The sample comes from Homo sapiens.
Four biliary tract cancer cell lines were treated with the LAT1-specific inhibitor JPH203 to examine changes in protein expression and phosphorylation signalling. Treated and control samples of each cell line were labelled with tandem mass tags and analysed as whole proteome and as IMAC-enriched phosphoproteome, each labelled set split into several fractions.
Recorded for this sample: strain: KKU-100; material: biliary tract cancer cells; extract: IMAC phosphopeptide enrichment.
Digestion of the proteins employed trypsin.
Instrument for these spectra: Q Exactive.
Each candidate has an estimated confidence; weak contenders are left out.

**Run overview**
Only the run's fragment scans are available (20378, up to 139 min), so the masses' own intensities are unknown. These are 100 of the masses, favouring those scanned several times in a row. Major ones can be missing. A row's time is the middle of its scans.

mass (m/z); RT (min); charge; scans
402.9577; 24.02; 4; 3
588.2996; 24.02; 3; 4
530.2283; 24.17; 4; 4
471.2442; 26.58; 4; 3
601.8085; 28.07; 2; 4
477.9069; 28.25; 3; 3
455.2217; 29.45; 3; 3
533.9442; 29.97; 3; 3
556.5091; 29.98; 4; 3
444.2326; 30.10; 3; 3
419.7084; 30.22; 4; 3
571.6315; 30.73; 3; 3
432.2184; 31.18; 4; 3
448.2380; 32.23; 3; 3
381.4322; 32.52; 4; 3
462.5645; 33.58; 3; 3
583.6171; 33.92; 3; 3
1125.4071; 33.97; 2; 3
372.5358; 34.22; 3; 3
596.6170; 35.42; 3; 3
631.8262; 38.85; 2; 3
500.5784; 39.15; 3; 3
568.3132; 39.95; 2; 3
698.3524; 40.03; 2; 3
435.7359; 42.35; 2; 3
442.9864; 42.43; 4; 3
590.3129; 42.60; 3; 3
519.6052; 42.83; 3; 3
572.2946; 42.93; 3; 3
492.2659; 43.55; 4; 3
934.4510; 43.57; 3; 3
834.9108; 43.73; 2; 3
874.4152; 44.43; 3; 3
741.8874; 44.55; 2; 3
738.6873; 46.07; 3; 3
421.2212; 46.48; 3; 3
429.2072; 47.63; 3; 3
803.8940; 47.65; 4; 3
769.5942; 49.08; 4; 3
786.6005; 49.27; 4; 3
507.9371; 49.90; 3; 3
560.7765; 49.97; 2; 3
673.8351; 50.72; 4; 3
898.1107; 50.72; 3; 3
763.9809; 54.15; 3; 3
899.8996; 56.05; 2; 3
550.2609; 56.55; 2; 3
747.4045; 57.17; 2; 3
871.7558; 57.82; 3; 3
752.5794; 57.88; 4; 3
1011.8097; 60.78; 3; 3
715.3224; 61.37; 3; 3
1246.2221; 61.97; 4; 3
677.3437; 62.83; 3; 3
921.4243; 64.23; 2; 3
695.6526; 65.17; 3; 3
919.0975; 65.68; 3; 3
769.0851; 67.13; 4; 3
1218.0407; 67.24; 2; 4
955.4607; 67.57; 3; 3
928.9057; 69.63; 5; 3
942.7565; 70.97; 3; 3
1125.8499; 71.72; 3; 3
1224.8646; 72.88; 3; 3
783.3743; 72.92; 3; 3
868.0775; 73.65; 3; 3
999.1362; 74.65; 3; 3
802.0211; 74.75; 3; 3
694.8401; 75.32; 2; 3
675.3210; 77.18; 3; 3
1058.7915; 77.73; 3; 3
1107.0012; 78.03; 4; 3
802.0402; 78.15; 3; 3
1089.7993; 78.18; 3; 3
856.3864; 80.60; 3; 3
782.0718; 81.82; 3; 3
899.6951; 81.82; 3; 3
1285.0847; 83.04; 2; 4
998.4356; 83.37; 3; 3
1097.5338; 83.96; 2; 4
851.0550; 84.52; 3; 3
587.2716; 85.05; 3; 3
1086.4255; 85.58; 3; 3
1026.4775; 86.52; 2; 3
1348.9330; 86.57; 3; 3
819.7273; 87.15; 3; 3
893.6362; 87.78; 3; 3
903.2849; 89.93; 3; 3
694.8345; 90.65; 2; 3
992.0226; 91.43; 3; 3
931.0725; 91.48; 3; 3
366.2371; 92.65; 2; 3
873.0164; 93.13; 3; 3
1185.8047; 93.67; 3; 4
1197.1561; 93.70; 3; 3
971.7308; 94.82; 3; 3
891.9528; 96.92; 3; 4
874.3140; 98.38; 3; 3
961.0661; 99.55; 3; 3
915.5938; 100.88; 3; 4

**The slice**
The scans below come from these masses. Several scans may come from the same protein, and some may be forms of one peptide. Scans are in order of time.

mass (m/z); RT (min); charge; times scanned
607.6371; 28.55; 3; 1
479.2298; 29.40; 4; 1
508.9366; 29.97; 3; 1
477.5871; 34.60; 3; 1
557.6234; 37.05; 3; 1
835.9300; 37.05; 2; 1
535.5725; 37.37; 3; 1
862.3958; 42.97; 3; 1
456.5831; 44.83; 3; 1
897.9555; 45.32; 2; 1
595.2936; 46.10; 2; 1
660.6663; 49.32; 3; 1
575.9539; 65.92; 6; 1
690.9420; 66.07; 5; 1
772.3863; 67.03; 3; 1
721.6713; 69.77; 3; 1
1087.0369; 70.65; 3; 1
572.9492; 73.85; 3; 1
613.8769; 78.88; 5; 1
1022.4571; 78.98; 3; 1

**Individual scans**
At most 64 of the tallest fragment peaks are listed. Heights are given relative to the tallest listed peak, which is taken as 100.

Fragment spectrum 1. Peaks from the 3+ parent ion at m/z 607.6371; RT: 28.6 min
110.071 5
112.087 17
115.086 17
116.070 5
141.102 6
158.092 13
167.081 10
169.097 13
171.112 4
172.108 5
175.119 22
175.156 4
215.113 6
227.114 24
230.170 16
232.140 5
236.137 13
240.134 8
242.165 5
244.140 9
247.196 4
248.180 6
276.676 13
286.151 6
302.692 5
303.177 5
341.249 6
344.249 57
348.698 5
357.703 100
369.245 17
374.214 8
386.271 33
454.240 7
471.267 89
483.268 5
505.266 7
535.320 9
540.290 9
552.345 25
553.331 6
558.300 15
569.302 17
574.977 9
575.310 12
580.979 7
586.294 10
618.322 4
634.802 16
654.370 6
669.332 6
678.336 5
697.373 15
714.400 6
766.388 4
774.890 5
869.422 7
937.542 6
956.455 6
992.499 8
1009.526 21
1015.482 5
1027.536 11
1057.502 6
Assignments: 112.09 -> immonium R-NH3, 141.10 -> internal-PA-CO, 158.09 -> y1-NH3, 169.10 -> internal-PA, 175.12 -> y1, 215.11 -> y2-NH3, 230.17 -> cleaved tag, 232.14 -> y2, 236.14 -> y5++, 240.13 -> internal-PAA, 242.17 -> b2++, 244.14 -> internal-SR, 276.68 -> b3-H3PO4++, 286.15 -> y3-NH3, 303.18 -> y3, 348.70 -> y7-H2O++, 357.70 -> y7++, 374.21 -> y4, 386.27 -> b1, 454.24 -> y5-NH3, 471.27 -> y5, 505.27 -> b8-H3PO4++, 552.35 -> b3-H3PO4, 574.98 -> precursor-H3PO4+++, 575.31 -> precursor-H3PO4+++ M+1, 586.29 -> y12++, 669.33 -> y14-H3PO4++, 697.37 -> y7-NH3, 714.40 -> y7, 869.42 -> y9-NH3, 956.46 -> y10-NH3, 1009.53 -> b8-H3PO4, 1057.50 -> y11-NH3
Rank 1: [+229.1629]-RPS[+79.9663]PTSGDSRPAAGR - 0.99
From: RNA exonuclease 1 homolog (REXO1, Q8N1G1)

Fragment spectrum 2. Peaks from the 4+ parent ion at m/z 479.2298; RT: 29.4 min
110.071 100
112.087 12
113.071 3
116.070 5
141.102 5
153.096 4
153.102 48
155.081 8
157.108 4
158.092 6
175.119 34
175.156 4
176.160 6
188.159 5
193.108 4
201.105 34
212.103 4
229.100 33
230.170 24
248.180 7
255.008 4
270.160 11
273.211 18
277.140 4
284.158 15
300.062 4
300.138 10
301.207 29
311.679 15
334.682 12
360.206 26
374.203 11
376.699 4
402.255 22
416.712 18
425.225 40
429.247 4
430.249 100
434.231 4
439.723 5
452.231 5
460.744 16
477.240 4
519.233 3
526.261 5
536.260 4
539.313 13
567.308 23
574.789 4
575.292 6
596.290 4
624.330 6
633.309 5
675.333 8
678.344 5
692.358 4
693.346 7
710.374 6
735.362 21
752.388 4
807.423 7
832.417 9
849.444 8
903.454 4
Assignments: 110.07 -> immonium H, 112.09 -> immonium R-NH3, 155.08 -> internal-PG, 157.11 -> y1-H2O, 158.09 -> y1-NH3, 175.12 -> y1, 201.11 -> internal-PM-CO, 212.10 -> internal-PGG, 229.10 -> internal-PM, 230.17 -> cleaved tag, 273.21 -> a1, 284.16 -> b3++, 300.14 -> internal-PMA, 301.21 -> b1, 334.68 -> b4++, 374.20 -> b5-H2O++, 376.70 -> y7-H3PO4++, 402.26 -> a2, 425.23 -> y8-H3PO4++, 430.25 -> b2, 439.72 -> b6-H2O++, 460.74 -> y9-H3PO4++, 526.26 -> y10-H3PO4++, 539.31 -> a3, 567.31 -> b3, 574.79 -> y11-H3PO4++, 633.31 -> b11++, 752.39 -> y7-H3PO4, 849.44 -> y8-H3PO4
Rank 1: [+229.1629]-AEHTPMAPGGST[+79.9663]HRR - 0.50; or [+229.1629]-AEHTPMAPGGS[+79.9663]THRR - 0.50
Same sequence; the site is what is uncertain.
From: ARF GTPase-activating protein GIT1 (GIT1, Q9Y2X7)

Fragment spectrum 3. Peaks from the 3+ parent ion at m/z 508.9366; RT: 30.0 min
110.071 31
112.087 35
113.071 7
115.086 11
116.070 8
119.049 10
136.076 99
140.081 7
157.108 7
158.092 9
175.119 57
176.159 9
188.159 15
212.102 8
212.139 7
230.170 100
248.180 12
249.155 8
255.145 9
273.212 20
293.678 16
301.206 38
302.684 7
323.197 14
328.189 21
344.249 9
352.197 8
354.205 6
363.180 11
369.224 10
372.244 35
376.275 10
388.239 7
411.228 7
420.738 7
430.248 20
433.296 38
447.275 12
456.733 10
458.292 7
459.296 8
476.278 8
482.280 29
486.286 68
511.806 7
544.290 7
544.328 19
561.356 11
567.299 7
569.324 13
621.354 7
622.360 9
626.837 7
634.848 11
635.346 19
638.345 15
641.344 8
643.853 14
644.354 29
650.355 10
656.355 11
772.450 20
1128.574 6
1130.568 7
Assignments: 112.09 -> immonium R-NH3, 230.17 -> cleaved tag, 273.21 -> a1, 293.68 -> b3++, 301.21 -> b1, 328.19 -> b4-H3PO4++, 376.28 -> y1, 430.25 -> b2, 433.30 -> y2, 476.28 -> precursor-H3PO4+++, 544.33 -> y3-NH3, 561.36 -> y3, 569.32 -> b3-NH3, 772.45 -> y5
Rank 1: [+229.1629]-AERS[+79.9663]PNQGK[+229.1629] - 0.99
From: Ribosome-binding protein 1 (RRBP1, Q9P2E9)

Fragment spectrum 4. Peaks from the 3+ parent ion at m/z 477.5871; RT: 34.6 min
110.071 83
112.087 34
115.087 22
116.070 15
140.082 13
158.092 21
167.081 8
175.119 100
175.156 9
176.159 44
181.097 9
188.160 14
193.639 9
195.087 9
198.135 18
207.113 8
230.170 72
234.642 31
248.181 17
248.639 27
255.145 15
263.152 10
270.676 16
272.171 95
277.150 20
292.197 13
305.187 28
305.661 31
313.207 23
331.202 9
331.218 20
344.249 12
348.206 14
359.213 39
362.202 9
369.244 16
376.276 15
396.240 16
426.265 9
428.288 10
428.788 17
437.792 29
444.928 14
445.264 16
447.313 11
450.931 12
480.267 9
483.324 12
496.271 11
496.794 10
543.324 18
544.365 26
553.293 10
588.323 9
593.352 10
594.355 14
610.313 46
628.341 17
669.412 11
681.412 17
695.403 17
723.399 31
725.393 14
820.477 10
Assignments: 110.07 -> immonium H, 112.09 -> immonium R-NH3, 158.09 -> y1-NH3, 175.12 -> y1, 195.09 -> internal-HG, 230.17 -> cleaved tag, 248.64 -> b2++, 255.15 -> y2-NH3, 272.17 -> y2, 277.15 -> b3++, 305.66 -> b4++, 331.22 -> a1, 359.21 -> b1, 362.20 -> b5++, 444.93 -> precursor-H3PO4+++, 445.26 -> precursor-H3PO4+++ M+1, 496.27 -> b2, 496.79 -> b7++, 553.29 -> b3, 610.31 -> b4, 695.40 -> a5, 723.40 -> b5
Rank 1: [+229.1629]-EHGGLIRS[+79.9663]PR - 0.99
From: Splicing factor U2AF 65 kDa subunit (U2AF2, P26368)

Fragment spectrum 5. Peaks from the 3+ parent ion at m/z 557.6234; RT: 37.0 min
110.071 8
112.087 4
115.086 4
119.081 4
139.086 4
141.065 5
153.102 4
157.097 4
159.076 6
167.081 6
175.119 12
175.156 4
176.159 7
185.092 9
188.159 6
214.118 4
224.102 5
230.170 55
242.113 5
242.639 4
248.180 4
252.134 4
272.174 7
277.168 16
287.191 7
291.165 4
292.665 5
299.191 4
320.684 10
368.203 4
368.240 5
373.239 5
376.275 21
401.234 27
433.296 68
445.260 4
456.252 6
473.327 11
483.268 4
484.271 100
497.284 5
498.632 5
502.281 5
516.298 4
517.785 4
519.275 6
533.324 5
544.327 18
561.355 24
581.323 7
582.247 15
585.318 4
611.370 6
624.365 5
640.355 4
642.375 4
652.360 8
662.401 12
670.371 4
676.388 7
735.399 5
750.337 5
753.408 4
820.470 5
Assignments: 141.07 -> internal-TG-H2O, 159.08 -> internal-TG, 230.17 -> cleaved tag, 287.19 -> b1, 373.24 -> a2, 376.28 -> y1, 401.23 -> b2, 433.30 -> y2, 484.27 -> b3-H3PO4, 544.33 -> y3-NH3, 561.36 -> y3, 581.32 -> b4-H3PO4, 582.25 -> b3, 652.36 -> b5-H3PO4, 662.40 -> y4, 750.34 -> b5, 753.41 -> b6-H3PO4, 820.47 -> y6
Rank 1: [+229.1629]-GNT[+79.9663]PATGTTQGK[+229.1629] - 0.99
From: Ribosome-binding protein 1 (RRBP1, Q9P2E9)

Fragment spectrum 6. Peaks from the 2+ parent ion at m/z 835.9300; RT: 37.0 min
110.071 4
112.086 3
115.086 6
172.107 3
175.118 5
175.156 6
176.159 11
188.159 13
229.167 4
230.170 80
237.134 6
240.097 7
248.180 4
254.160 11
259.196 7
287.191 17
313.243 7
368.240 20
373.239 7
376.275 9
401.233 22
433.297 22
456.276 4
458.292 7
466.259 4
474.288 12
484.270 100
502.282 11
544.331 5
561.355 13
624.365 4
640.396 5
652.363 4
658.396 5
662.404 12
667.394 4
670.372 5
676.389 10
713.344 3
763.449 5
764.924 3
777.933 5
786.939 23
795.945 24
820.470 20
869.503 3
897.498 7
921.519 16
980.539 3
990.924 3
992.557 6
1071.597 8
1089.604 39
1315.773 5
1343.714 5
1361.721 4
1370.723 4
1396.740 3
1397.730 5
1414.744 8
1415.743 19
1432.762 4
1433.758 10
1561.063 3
Same neutral mass as scan 5, in a different charge state and at about the same time. Recurring here: scan 5's b1, b2, y1, y2, y3, y4 and y6.
Assignments: 230.17 -> cleaved tag, 259.20 -> a1, 287.19 -> b1, 373.24 -> a2, 376.28 -> y1, 401.23 -> b2, 433.30 -> y2, 484.27 -> b3-H3PO4, 544.33 -> y3-NH3, 561.36 -> y3, 652.36 -> b5-H3PO4, 662.40 -> y4, 763.45 -> y5, 786.94 -> precursor-H3PO4++, 820.47 -> y6, 921.52 -> y7, 992.56 -> y8, 1071.60 -> y9-H2O, 1089.60 -> y9
Rank 1: [+229.1629]-GNT[+79.9663]PATGTTQGK[+229.1629] - 0.99
From: Ribosome-binding protein 1 (RRBP1, Q9P2E9)

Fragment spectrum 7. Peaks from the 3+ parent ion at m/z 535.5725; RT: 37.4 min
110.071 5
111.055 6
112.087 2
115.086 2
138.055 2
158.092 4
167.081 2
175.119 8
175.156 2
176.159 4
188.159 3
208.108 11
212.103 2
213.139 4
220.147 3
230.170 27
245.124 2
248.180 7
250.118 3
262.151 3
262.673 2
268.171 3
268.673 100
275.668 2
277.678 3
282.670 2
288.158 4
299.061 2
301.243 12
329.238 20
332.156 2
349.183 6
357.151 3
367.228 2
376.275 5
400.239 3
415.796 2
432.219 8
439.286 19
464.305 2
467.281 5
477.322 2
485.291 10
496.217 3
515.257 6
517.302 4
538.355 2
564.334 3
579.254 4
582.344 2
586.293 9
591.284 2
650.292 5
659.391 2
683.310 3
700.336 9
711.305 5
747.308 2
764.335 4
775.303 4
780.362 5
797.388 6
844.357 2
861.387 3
Assignments: 112.09 -> immonium R-NH3, 158.09 -> y1-NH3, 175.12 -> y1, 230.17 -> cleaved tag, 245.12 -> y2-NH3, 262.15 -> y2, 301.24 -> a1, 329.24 -> b1, 332.16 -> y3-NH3, 349.18 -> y3, 432.22 -> y4-CH4SO, 485.29 -> b3-H3PO4, 496.22 -> y4, 579.25 -> y5-CH4SO, 582.34 -> b4-H3PO4, 650.29 -> y6-CH4SO, 764.34 -> y7-CH4SO, 861.39 -> y8-CH4SO
Rank 1: [+229.1629]-VSS[+79.9663]PPNAM[+15.9949]M[+15.9949]SSR - 0.85; or [+229.1629]-VS[+79.9663]SPPNAM[+15.9949]M[+15.9949]SSR - 0.10
Same sequence; the site is what is uncertain.
From: Nuclear receptor coactivator 3 (NCOA3, Q9Y6Q9)

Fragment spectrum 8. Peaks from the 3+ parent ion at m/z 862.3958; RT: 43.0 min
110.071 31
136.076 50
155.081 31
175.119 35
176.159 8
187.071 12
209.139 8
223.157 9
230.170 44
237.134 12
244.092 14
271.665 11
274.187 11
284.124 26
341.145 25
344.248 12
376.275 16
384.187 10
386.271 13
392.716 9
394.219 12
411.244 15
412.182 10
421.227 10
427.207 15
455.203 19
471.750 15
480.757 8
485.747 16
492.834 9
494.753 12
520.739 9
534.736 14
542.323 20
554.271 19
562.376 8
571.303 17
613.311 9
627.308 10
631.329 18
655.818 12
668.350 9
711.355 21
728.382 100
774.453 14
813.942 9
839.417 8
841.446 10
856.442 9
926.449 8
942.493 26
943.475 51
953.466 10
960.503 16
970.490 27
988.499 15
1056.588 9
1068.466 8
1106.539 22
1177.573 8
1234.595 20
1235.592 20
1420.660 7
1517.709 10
Assignments: 110.07 -> immonium H, 136.08 -> immonium Y, 155.08 -> internal-PG, 175.12 -> y1, 187.07 -> internal-GE, 209.14 -> internal-HV-CO, 230.17 -> cleaved tag, 237.13 -> internal-HV, 244.09 -> internal-GGE, 271.67 -> b3-H3PO4++, 274.19 -> y2, 284.12 -> internal-GEP, 341.15 -> internal-GGEP, 386.27 -> b1, 392.72 -> b7-H3PO4++, 394.22 -> y3-NH3, 411.24 -> y3, 412.18 -> internal-PGEGA, 421.23 -> b8-H3PO4++, 455.20 -> internal-PGYH, 485.75 -> b9-H3PO4++, 534.74 -> b9++, 542.32 -> b3-H3PO4, 554.27 -> internal-PGYHV, 627.31 -> b12-H3PO4++, 631.33 -> y5, 655.82 -> b13-H3PO4++, 711.36 -> y6-NH3, 728.38 -> y6, 839.42 -> y7-NH3, 841.45 -> b8-H3PO4, 856.44 -> y7, 926.45 -> y8-NH3, 943.48 -> y8, 970.49 -> b9-H3PO4, 1068.47 -> b9, 1106.54 -> y9, 1177.57 -> y10, 1234.60 -> y11, 1235.59 -> y11 M+1, 1420.66 -> y13, 1517.71 -> y14
Rank 1: [+229.1629]-RSS[+79.9663]AGGGGEPGEGAYSQPGYHVR - 0.65; or [+229.1629]-RS[+79.9663]SAGGGGEPGEGAYSQPGYHVR - 0.30
Same sequence; the site is what is uncertain.
From: Ankyrin repeat domain-containing protein 26 (ANKRD26, Q9UPS8)

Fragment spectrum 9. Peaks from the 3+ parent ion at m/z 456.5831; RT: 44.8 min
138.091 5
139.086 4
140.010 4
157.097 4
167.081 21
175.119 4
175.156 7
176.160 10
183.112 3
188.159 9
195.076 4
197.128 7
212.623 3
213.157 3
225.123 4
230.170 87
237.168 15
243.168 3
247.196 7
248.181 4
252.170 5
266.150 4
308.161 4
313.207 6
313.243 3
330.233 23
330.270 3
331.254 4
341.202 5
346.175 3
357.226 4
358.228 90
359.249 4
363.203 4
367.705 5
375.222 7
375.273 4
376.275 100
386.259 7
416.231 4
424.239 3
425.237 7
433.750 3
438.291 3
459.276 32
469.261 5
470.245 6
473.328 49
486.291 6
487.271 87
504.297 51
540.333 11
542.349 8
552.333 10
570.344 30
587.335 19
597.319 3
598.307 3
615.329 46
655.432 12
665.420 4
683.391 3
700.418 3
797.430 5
Assignments: 230.17 -> cleaved tag, 237.17 -> y2++, 330.23 -> a1, 358.23 -> b1, 359.25 -> y1-NH3, 376.28 -> y1, 459.28 -> a2, 469.26 -> b2-H2O, 470.25 -> b2-NH3, 473.33 -> y2, 487.27 -> b2, 542.35 -> y3-H3PO4, 587.34 -> a3, 597.32 -> b3-H2O, 598.31 -> b3-NH3, 615.33 -> b3, 655.43 -> y4-H3PO4, 797.43 -> b5-H3PO4
Rank 1: [+229.1629]-QEQLS[+79.9663]PK[+229.1629] - 0.99
From: Nuclear receptor coactivator 3 (NCOA3, Q9Y6Q9)

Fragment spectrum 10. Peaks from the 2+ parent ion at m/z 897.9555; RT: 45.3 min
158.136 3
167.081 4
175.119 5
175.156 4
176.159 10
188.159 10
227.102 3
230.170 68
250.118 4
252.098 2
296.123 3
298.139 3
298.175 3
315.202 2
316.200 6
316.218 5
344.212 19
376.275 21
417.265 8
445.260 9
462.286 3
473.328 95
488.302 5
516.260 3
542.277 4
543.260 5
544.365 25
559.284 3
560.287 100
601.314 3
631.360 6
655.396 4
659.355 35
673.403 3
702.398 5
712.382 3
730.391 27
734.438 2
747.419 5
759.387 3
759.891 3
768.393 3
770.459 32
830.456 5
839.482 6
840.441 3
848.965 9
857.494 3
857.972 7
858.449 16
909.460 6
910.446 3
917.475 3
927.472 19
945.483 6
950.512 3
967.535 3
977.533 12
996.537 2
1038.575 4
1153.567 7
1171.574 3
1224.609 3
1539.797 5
Assignments: 227.10 -> internal-PE, 230.17 -> cleaved tag, 298.14 -> internal-PEA, 316.22 -> a1, 344.21 -> b1, 376.28 -> y1, 417.27 -> a2, 445.26 -> b2, 473.33 -> y2, 542.28 -> b3-H2O, 543.26 -> b3-NH3, 544.37 -> y3, 560.29 -> b3, 631.36 -> a4, 655.40 -> y4-H2O, 659.36 -> b4, 673.40 -> y4, 702.40 -> a5, 712.38 -> b5-H2O, 730.39 -> b5, 770.46 -> y5, 830.46 -> a6, 839.48 -> y6-H3PO4, 840.44 -> b6-H2O, 848.97 -> precursor-H3PO4++, 858.45 -> b6, 927.47 -> b7-H3PO4, 967.54 -> y7-H3PO4, 1038.58 -> y8-H3PO4, 1153.57 -> b9-H3PO4, 1224.61 -> b10-H3PO4
Rank 1: [+229.1629]-NTDVAQS[+79.9663]PEAPK[+229.1629] - 0.99
From: Ribosome-binding protein 1 (RRBP1, Q9P2E9)

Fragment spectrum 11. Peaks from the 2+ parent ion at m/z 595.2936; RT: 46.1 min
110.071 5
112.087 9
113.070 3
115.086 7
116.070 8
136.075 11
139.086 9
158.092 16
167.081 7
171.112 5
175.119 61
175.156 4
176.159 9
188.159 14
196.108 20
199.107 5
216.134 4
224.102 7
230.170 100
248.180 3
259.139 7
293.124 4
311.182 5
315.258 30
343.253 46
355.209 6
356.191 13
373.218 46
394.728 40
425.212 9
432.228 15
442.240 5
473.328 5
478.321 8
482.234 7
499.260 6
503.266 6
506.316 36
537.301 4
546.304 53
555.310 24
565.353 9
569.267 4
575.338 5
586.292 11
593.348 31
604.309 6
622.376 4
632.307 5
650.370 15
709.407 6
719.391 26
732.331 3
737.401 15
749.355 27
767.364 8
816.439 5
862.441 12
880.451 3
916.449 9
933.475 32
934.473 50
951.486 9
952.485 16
Assignments: 112.09 -> immonium R-NH3, 136.08 -> immonium Y, 158.09 -> y1-NH3, 171.11 -> internal-PT-CO, 175.12 -> y1, 199.11 -> internal-PT, 230.17 -> cleaved tag, 259.14 -> y2-NH3, 315.26 -> a1, 343.25 -> b1, 355.21 -> y3-H2O, 356.19 -> y3-NH3, 373.22 -> y3, 442.24 -> y4-H3PO4, 478.32 -> a2, 499.26 -> y5-H3PO4, 506.32 -> b2, 546.30 -> precursor-H3PO4++, 565.35 -> a3, 575.34 -> b3-H2O, 586.29 -> precursor-H2O++, 593.35 -> b3, 622.38 -> a4, 650.37 -> b4, 719.39 -> b5-H3PO4, 749.36 -> y7-H3PO4, 816.44 -> b6-H3PO4
Rank 1: [+229.1629]-LYSGS[+79.9663]PTR - 0.99
From: GATOR2 complex protein WDR59 (WDR59, Q6PJI9)

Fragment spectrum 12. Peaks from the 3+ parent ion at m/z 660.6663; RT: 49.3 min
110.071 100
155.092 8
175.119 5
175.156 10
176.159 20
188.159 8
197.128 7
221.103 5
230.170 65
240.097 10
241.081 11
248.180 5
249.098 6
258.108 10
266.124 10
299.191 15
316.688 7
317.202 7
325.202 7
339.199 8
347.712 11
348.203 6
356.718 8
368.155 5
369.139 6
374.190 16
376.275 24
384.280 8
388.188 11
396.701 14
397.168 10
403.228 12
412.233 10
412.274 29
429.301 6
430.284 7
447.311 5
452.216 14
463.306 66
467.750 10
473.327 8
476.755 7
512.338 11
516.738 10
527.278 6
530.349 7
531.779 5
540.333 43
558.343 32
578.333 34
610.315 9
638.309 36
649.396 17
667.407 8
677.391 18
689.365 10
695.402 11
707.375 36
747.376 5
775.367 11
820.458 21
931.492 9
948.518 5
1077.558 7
Assignments: 110.07 -> immonium H, 230.17 -> cleaved tag, 240.10 -> internal-QE-H2O, 258.11 -> internal-QE, 266.12 -> internal-QH, 339.20 -> b4-H3PO4++, 376.28 -> y1, 388.19 -> b4++, 397.17 -> b1, 403.23 -> b5-H3PO4++, 412.27 -> b2-H3PO4, 452.22 -> b5++, 463.31 -> y2, 467.75 -> b6-H3PO4++, 516.74 -> b6++, 531.78 -> b7-H3PO4++, 540.33 -> b3-H3PO4, 578.33 -> y3, 610.32 -> a3, 638.31 -> b3, 677.39 -> b4-H3PO4, 689.37 -> y4-H2O, 707.38 -> y4, 747.38 -> a4, 775.37 -> b4, 820.46 -> y5, 931.49 -> y6-NH3, 948.52 -> y6, 1077.56 -> y7
Rank 1: [+229.1629]-S[+79.9663]LQHQEQLEDSK[+229.1629] - 0.99
From: Protein PIMREG (PIMREG, Q9BSJ6)

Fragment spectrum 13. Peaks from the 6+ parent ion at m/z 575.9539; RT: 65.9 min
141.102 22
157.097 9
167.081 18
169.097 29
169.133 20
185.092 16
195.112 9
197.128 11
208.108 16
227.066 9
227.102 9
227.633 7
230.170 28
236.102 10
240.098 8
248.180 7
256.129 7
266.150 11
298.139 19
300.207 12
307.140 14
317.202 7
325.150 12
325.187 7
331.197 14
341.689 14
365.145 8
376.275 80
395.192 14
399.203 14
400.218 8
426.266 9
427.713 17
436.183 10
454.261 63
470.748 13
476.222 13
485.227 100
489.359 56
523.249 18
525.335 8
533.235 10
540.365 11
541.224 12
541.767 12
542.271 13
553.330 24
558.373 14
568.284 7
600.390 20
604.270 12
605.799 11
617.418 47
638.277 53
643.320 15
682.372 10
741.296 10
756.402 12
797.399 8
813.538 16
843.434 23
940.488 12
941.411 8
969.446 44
Assignments: 141.10 -> internal-AP-CO, 169.10 -> internal-AP, 169.13 -> internal-PV-CO, 195.11 -> internal-PP, 197.13 -> internal-PV, 227.10 -> internal-PE, 227.63 -> b2++, 230.17 -> cleaved tag, 256.13 -> internal-PAS, 266.15 -> internal-APP, 298.14 -> internal-PEA, 317.20 -> b1, 325.19 -> internal-PVQ, 341.69 -> b4++, 376.28 -> y1, 395.19 -> internal-PEAP, 399.20 -> b5++, 426.27 -> a2, 427.71 -> b6++, 454.26 -> b2, 476.22 -> b7-H2O++, 485.23 -> b7++, 489.36 -> y2, 523.25 -> internal-PPAEQ, 525.34 -> a3, 541.22 -> internal-PAEQD, 541.77 -> b8++, 542.27 -> b8++ M+1, 553.33 -> b3, 568.28 -> b9-H2O++, 600.39 -> y3-NH3, 605.80 -> b10++, 617.42 -> y3, 638.28 -> internal-PPAEQD, 682.37 -> b4, 797.40 -> b5, 813.54 -> y5, 969.45 -> b7
Rank 1: [+229.1629]-SHVEDGDIAGAPASS[+79.9663]PEAPPAEQDPVQLK[+229.1629] - 0.70; or [+229.1629]-SHVEDGDIAGAPAS[+79.9663]SPEAPPAEQDPVQLK[+229.1629] - 0.15
Same sequence; the site is what is uncertain.
From: Ribosome-binding protein 1 (RRBP1, Q9P2E9)

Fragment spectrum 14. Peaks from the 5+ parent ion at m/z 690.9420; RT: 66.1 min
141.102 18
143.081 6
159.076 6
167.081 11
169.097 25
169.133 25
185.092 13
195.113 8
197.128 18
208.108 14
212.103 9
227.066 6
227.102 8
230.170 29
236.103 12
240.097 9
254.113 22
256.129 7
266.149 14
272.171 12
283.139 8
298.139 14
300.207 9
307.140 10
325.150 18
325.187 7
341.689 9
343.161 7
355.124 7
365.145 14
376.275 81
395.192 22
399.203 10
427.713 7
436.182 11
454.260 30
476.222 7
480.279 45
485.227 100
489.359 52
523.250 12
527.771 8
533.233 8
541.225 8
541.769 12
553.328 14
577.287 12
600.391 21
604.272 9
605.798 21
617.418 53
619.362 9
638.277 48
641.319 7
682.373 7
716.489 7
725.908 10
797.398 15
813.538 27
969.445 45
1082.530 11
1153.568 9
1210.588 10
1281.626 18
Assignments: 141.10 -> internal-AP-CO, 159.08 -> internal-AS, 169.10 -> internal-AP, 169.13 -> internal-PV-CO, 195.11 -> internal-PP, 197.13 -> internal-PV, 227.10 -> internal-PE, 230.17 -> cleaved tag, 256.13 -> internal-PAS, 266.15 -> internal-APP, 298.14 -> internal-PEA, 325.19 -> internal-PVQ, 341.69 -> b4++, 376.28 -> y1, 395.19 -> internal-PEAP, 399.20 -> b5++, 427.71 -> b6++, 454.26 -> b2, 476.22 -> b7-H2O++, 485.23 -> b7++, 489.36 -> y2, 523.25 -> internal-PPAEQ, 541.23 -> internal-PAEQD, 541.77 -> b8++, 553.33 -> b3, 577.29 -> b9++, 600.39 -> y3-NH3, 605.80 -> b10++, 617.42 -> y3, 638.28 -> internal-PPAEQD, 641.32 -> b11++, 682.37 -> b4, 716.49 -> y4, 725.91 -> y11++, 797.40 -> b5, 813.54 -> y5, 969.45 -> b7, 1082.53 -> b8, 1153.57 -> b9, 1210.59 -> b10, 1281.63 -> b11
Rank 1: [+229.1629]-SHVEDGDIAGAPASS[+79.9663]PEAPPAEQDPVQLK[+229.1629] - 0.80; or [+229.1629]-SHVEDGDIAGAPAS[+79.9663]SPEAPPAEQDPVQLK[+229.1629] - 0.20
Same sequence; the site is what is uncertain.
From: Ribosome-binding protein 1 (RRBP1, Q9P2E9)

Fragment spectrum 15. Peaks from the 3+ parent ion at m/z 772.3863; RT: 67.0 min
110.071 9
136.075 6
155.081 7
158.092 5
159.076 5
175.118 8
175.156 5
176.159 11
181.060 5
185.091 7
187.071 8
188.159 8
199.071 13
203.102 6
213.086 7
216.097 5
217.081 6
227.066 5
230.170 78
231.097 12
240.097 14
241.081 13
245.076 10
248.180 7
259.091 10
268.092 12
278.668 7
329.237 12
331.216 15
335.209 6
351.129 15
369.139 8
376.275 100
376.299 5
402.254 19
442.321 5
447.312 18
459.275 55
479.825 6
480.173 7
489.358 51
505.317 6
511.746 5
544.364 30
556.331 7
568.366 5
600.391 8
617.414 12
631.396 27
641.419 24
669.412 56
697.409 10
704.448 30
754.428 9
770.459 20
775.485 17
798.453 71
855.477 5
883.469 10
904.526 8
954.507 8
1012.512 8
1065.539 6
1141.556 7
Assignments: 155.08 -> internal-GP, 159.08 -> internal-AS, 199.07 -> internal-ES-H2O, 203.10 -> internal-ET-CO, 213.09 -> internal-ET-H2O, 216.10 -> internal-SQ, 217.08 -> internal-ES, 230.17 -> cleaved tag, 231.10 -> internal-ET, 241.08 -> internal-EE-H2O, 259.09 -> internal-EE, 331.22 -> b1, 376.28 -> y1, 402.25 -> b2, 459.28 -> b3, 489.36 -> y2, 556.33 -> b4, 600.39 -> y3-NH3, 617.41 -> y3, 641.42 -> a5, 669.41 -> b5, 704.45 -> y4, 770.46 -> a6, 775.49 -> y5, 798.45 -> b6, 904.53 -> y6, 954.51 -> b8-H3PO4
Rank 1: [+229.1629]-TAGPLESS[+79.9663]ETEEASQLK[+229.1629] - 0.40; or [+229.1629]-TAGPLES[+79.9663]SETEEASQLK[+229.1629] - 0.35; or [+229.1629]-TAGPLESSET[+79.9663]EEASQLK[+229.1629] - 0.20
Same sequence; the site is what is uncertain.
From: Ribosome-binding protein 1 (RRBP1, Q9P2E9)

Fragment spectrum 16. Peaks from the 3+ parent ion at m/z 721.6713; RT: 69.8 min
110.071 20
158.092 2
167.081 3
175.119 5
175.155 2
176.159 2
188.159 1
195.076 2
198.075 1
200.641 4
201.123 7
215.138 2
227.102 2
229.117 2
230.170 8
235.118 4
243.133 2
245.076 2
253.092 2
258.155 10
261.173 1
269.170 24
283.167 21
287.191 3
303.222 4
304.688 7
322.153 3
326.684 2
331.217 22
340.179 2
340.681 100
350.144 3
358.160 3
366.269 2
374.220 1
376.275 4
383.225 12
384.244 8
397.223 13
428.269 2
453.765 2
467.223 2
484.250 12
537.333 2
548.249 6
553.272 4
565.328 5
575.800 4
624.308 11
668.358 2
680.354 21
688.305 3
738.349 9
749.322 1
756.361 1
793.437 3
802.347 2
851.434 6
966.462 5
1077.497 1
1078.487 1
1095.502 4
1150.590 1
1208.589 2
Assignments: 110.07 -> immonium H, 158.09 -> y1-NH3, 175.12 -> y1, 201.12 -> internal-DI-CO, 215.14 -> internal-LE-CO, 227.10 -> internal-PE, 229.12 -> internal-DI, 230.17 -> cleaved tag, 235.12 -> internal-PH, 243.13 -> internal-LE, 245.08 -> internal-ED, 253.09 -> internal-HD, 258.16 -> y2-CH4SO, 283.17 -> b3++, 303.22 -> a1, 322.15 -> y2, 331.22 -> b1, 340.68 -> b4++, 350.14 -> internal-PHD, 358.16 -> internal-LED, 397.22 -> b5++, 428.27 -> b2, 453.77 -> b6++, 484.25 -> y4-CH4SO, 537.33 -> a3, 548.25 -> y4, 565.33 -> b3, 575.80 -> b8++, 680.35 -> b4, 688.31 -> y6-H3PO4, 793.44 -> b5, 802.35 -> y7-H3PO4, 1150.59 -> b8
Rank 1: [+229.1629]-TPHDILEDINAS[+79.9663]PEM[+15.9949]R - 0.99
From: Nuclear receptor coactivator 3 (NCOA3, Q9Y6Q9)

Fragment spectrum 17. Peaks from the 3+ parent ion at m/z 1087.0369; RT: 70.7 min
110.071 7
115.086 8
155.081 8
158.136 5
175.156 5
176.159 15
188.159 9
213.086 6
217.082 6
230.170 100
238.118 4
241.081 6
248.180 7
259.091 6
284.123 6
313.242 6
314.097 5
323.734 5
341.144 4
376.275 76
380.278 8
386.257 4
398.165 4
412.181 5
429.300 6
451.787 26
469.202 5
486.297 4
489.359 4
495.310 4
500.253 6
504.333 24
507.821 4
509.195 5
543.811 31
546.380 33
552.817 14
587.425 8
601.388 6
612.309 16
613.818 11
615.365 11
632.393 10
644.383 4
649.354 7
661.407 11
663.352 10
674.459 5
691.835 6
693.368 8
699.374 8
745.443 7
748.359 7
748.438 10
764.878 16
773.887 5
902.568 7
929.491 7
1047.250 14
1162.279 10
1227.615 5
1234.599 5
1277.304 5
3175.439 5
Assignments: no assignments
Rank 1: none found

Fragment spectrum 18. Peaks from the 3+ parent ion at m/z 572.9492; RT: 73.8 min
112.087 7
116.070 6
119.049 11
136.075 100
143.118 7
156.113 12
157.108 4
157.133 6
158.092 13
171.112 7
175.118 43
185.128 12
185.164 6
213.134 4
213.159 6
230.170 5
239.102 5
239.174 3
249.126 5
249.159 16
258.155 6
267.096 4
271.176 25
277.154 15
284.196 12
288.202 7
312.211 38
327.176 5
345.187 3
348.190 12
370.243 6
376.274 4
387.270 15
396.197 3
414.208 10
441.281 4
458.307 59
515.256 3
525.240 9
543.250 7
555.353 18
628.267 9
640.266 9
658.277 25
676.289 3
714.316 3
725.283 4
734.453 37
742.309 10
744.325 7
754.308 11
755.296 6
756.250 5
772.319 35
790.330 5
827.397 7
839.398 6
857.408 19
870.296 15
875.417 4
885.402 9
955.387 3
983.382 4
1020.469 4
Assignments: 112.09 -> immonium R-NH3, 136.08 -> immonium Y, 157.11 -> y1-H2O, 158.09 -> y1-NH3, 175.12 -> y1, 230.17 -> cleaved tag, 734.45 -> b2, 772.32 -> y5-H3PO4, 870.30 -> y5, 885.40 -> y6-H3PO4, 983.38 -> y6
Rank 1: [+229.1629]-K[+229.1629]M[+15.9949]LT[+79.9663]Y[+79.9663]DRR - 0.85
From: DNA polymerase zeta catalytic subunit (REV3L, O60673)

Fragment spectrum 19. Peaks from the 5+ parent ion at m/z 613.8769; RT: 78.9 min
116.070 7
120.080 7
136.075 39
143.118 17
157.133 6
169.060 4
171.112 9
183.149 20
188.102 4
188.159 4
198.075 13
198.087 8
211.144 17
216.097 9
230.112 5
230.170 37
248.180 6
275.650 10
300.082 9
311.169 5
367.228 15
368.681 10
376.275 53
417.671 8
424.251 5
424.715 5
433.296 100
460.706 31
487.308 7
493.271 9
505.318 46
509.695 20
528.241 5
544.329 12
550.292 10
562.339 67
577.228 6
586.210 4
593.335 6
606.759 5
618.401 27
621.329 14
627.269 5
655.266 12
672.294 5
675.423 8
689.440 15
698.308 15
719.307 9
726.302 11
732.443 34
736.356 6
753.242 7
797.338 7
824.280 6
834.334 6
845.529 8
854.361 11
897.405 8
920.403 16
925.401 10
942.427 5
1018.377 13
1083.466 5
Assignments: 136.08 -> immonium Y, 143.12 -> internal-LG-CO, 171.11 -> internal-LG, 183.15 -> internal-PL-CO, 188.10 -> internal-NT-CO, 198.09 -> internal-NT-H2O, 211.14 -> internal-PL, 216.10 -> internal-NT, 230.11 -> internal-TQ, 230.17 -> cleaved tag, 275.65 -> b4-H3PO4++, 311.17 -> b5-H3PO4++, 367.23 -> b1, 368.68 -> b6-H3PO4++, 376.28 -> y1, 417.67 -> b6++, 424.25 -> b2, 433.30 -> y2, 493.27 -> b3-H3PO4, 509.70 -> b8-H3PO4++, 544.33 -> y3-H2O, 550.29 -> b4-H3PO4, 562.34 -> y3, 621.33 -> b5-H3PO4, 675.42 -> y4, 719.31 -> b5, 732.44 -> y5, 736.36 -> b6-H3PO4, 753.24 -> b11-NH3++, 834.33 -> b6, 845.53 -> y6, 1018.38 -> b8-H3PO4
Rank 1: [+229.1629]-HGS[+79.9663]GADS[+79.9663]DYENTQSGDPLLGLEGK[+229.1629] - 0.95
From: ARF GTPase-activating protein GIT1 (GIT1, Q9Y2X7)

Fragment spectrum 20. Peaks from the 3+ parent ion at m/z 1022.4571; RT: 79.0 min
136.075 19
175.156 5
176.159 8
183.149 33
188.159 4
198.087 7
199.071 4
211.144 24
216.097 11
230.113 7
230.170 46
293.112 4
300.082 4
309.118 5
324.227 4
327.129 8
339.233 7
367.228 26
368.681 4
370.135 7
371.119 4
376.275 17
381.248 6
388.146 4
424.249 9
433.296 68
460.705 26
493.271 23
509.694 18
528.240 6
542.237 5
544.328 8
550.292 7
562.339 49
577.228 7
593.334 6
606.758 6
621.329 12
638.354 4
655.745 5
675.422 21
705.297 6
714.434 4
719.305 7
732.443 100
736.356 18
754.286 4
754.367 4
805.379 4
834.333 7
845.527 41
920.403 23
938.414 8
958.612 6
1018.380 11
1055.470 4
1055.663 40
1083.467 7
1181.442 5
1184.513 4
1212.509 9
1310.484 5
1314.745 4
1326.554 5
Same neutral mass as scan 19, in a different charge state and at about the same time. Shared peaks include that scan's b5, b6, y1, y2, y3, y4, y5 and y6.
Assignments: 136.08 -> immonium Y, 183.15 -> internal-PL-CO, 198.09 -> internal-NT-H2O, 211.14 -> internal-PL, 216.10 -> internal-NT, 230.11 -> internal-TQ, 230.17 -> cleaved tag, 293.11 -> internal-YE, 324.23 -> internal-PLL, 339.23 -> a1, 367.23 -> b1, 368.68 -> b6-H3PO4++, 376.28 -> y1, 381.25 -> internal-PLLG, 388.15 -> internal-QSGD, 424.25 -> b2, 433.30 -> y2, 493.27 -> b3-H3PO4, 509.69 -> b8-H3PO4++, 544.33 -> y3-H2O, 550.29 -> b4-H3PO4, 562.34 -> y3, 621.33 -> b5-H3PO4, 655.75 -> b10-H3PO4++, 675.42 -> y4, 714.43 -> y5-H2O, 719.31 -> b5, 732.44 -> y5, 736.36 -> b6-H3PO4, 834.33 -> b6, 845.53 -> y6, 958.61 -> y7, 1018.38 -> b8-H3PO4, 1055.66 -> y8, 1181.44 -> b9-H3PO4, 1310.48 -> b10-H3PO4, 1314.75 -> y11
Rank 1: [+229.1629]-HGS[+79.9663]GADS[+79.9663]DYENTQSGDPLLGLEGK[+229.1629] - 0.90; or [+229.1629]-HGS[+79.9663]GADSDY[+79.9663]ENTQSGDPLLGLEGK[+229.1629] - 0.05
Same sequence; the site is what is uncertain.
From: ARF GTPase-activating protein GIT1 (GIT1, Q9Y2X7)

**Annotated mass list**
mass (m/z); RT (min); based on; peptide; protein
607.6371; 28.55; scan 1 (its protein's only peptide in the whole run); [+229.1629]-RPS[+79.9663]PTSGDSRPAAGR; REXO1 (rests on one peptide)
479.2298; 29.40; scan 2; [+229.1629]-AEHTPMAPGGST[+79.9663]HRR (site uncertain); GIT1
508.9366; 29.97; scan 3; [+229.1629]-AERS[+79.9663]PNQGK[+229.1629]; RRBP1
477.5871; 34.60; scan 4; [+229.1629]-EHGGLIRS[+79.9663]PR; U2AF2
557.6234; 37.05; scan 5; [+229.1629]-GNT[+79.9663]PATGTTQGK[+229.1629]; RRBP1
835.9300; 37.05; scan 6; [+229.1629]-GNT[+79.9663]PATGTTQGK[+229.1629]; RRBP1
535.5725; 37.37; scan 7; [+229.1629]-VSS[+79.9663]PPNAM[+15.9949]M[+15.9949]SSR (site uncertain); NCOA3
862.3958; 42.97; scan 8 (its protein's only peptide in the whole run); [+229.1629]-RSS[+79.9663]AGGGGEPGEGAYSQPGYHVR (site uncertain); ANKRD26 (rests on one peptide)
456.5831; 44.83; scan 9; [+229.1629]-QEQLS[+79.9663]PK[+229.1629]; NCOA3
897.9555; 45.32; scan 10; [+229.1629]-NTDVAQS[+79.9663]PEAPK[+229.1629]; RRBP1
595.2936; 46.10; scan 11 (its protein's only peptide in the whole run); [+229.1629]-LYSGS[+79.9663]PTR; WDR59 (rests on one peptide)
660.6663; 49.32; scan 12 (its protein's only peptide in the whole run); [+229.1629]-S[+79.9663]LQHQEQLEDSK[+229.1629]; PIMREG (rests on one peptide)
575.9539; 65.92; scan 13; [+229.1629]-SHVEDGDIAGAPASS[+79.9663]PEAPPAEQDPVQLK[+229.1629] (site uncertain); RRBP1
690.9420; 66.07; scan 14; [+229.1629]-SHVEDGDIAGAPASS[+79.9663]PEAPPAEQDPVQLK[+229.1629] (site uncertain); RRBP1
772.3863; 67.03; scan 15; [+229.1629]-TAGPLESS[+79.9663]ETEEASQLK[+229.1629] (site uncertain); RRBP1
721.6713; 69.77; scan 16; [+229.1629]-TPHDILEDINAS[+79.9663]PEM[+15.9949]R; NCOA3
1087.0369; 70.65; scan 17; unknown; -
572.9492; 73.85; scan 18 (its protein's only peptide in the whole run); [+229.1629]-K[+229.1629]M[+15.9949]LT[+79.9663]Y[+79.9663]DRR; REV3L (rests on one peptide)
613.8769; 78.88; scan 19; [+229.1629]-HGS[+79.9663]GADS[+79.9663]DYENTQSGDPLLGLEGK[+229.1629]; GIT1
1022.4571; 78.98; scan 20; [+229.1629]-HGS[+79.9663]GADS[+79.9663]DYENTQSGDPLLGLEGK[+229.1629] (site uncertain); GIT1

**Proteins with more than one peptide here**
- Scans 2, 19 and 20: 2 peptides of ARF GTPase-activating protein GIT1 (GIT1, Q9Y2X7). These scans cover residues 488-502 and 590-613 of its 761 residues.
- Scans 3, 5, 6, 10, 13, 14 and 15: 5 peptides of Ribosome-binding protein 1 (RRBP1, Q9P2E9). These scans cover residues 189-200, 530-538, 609-620, 1263-1291 and 1334-1350 of its 1410 residues.
- Scans 7, 9 and 16: 3 peptides of Nuclear receptor coactivator 3 (NCOA3, Q9Y6Q9). These scans cover residues 203-218, 724-730 and 1328-1339 of its 1424 residues.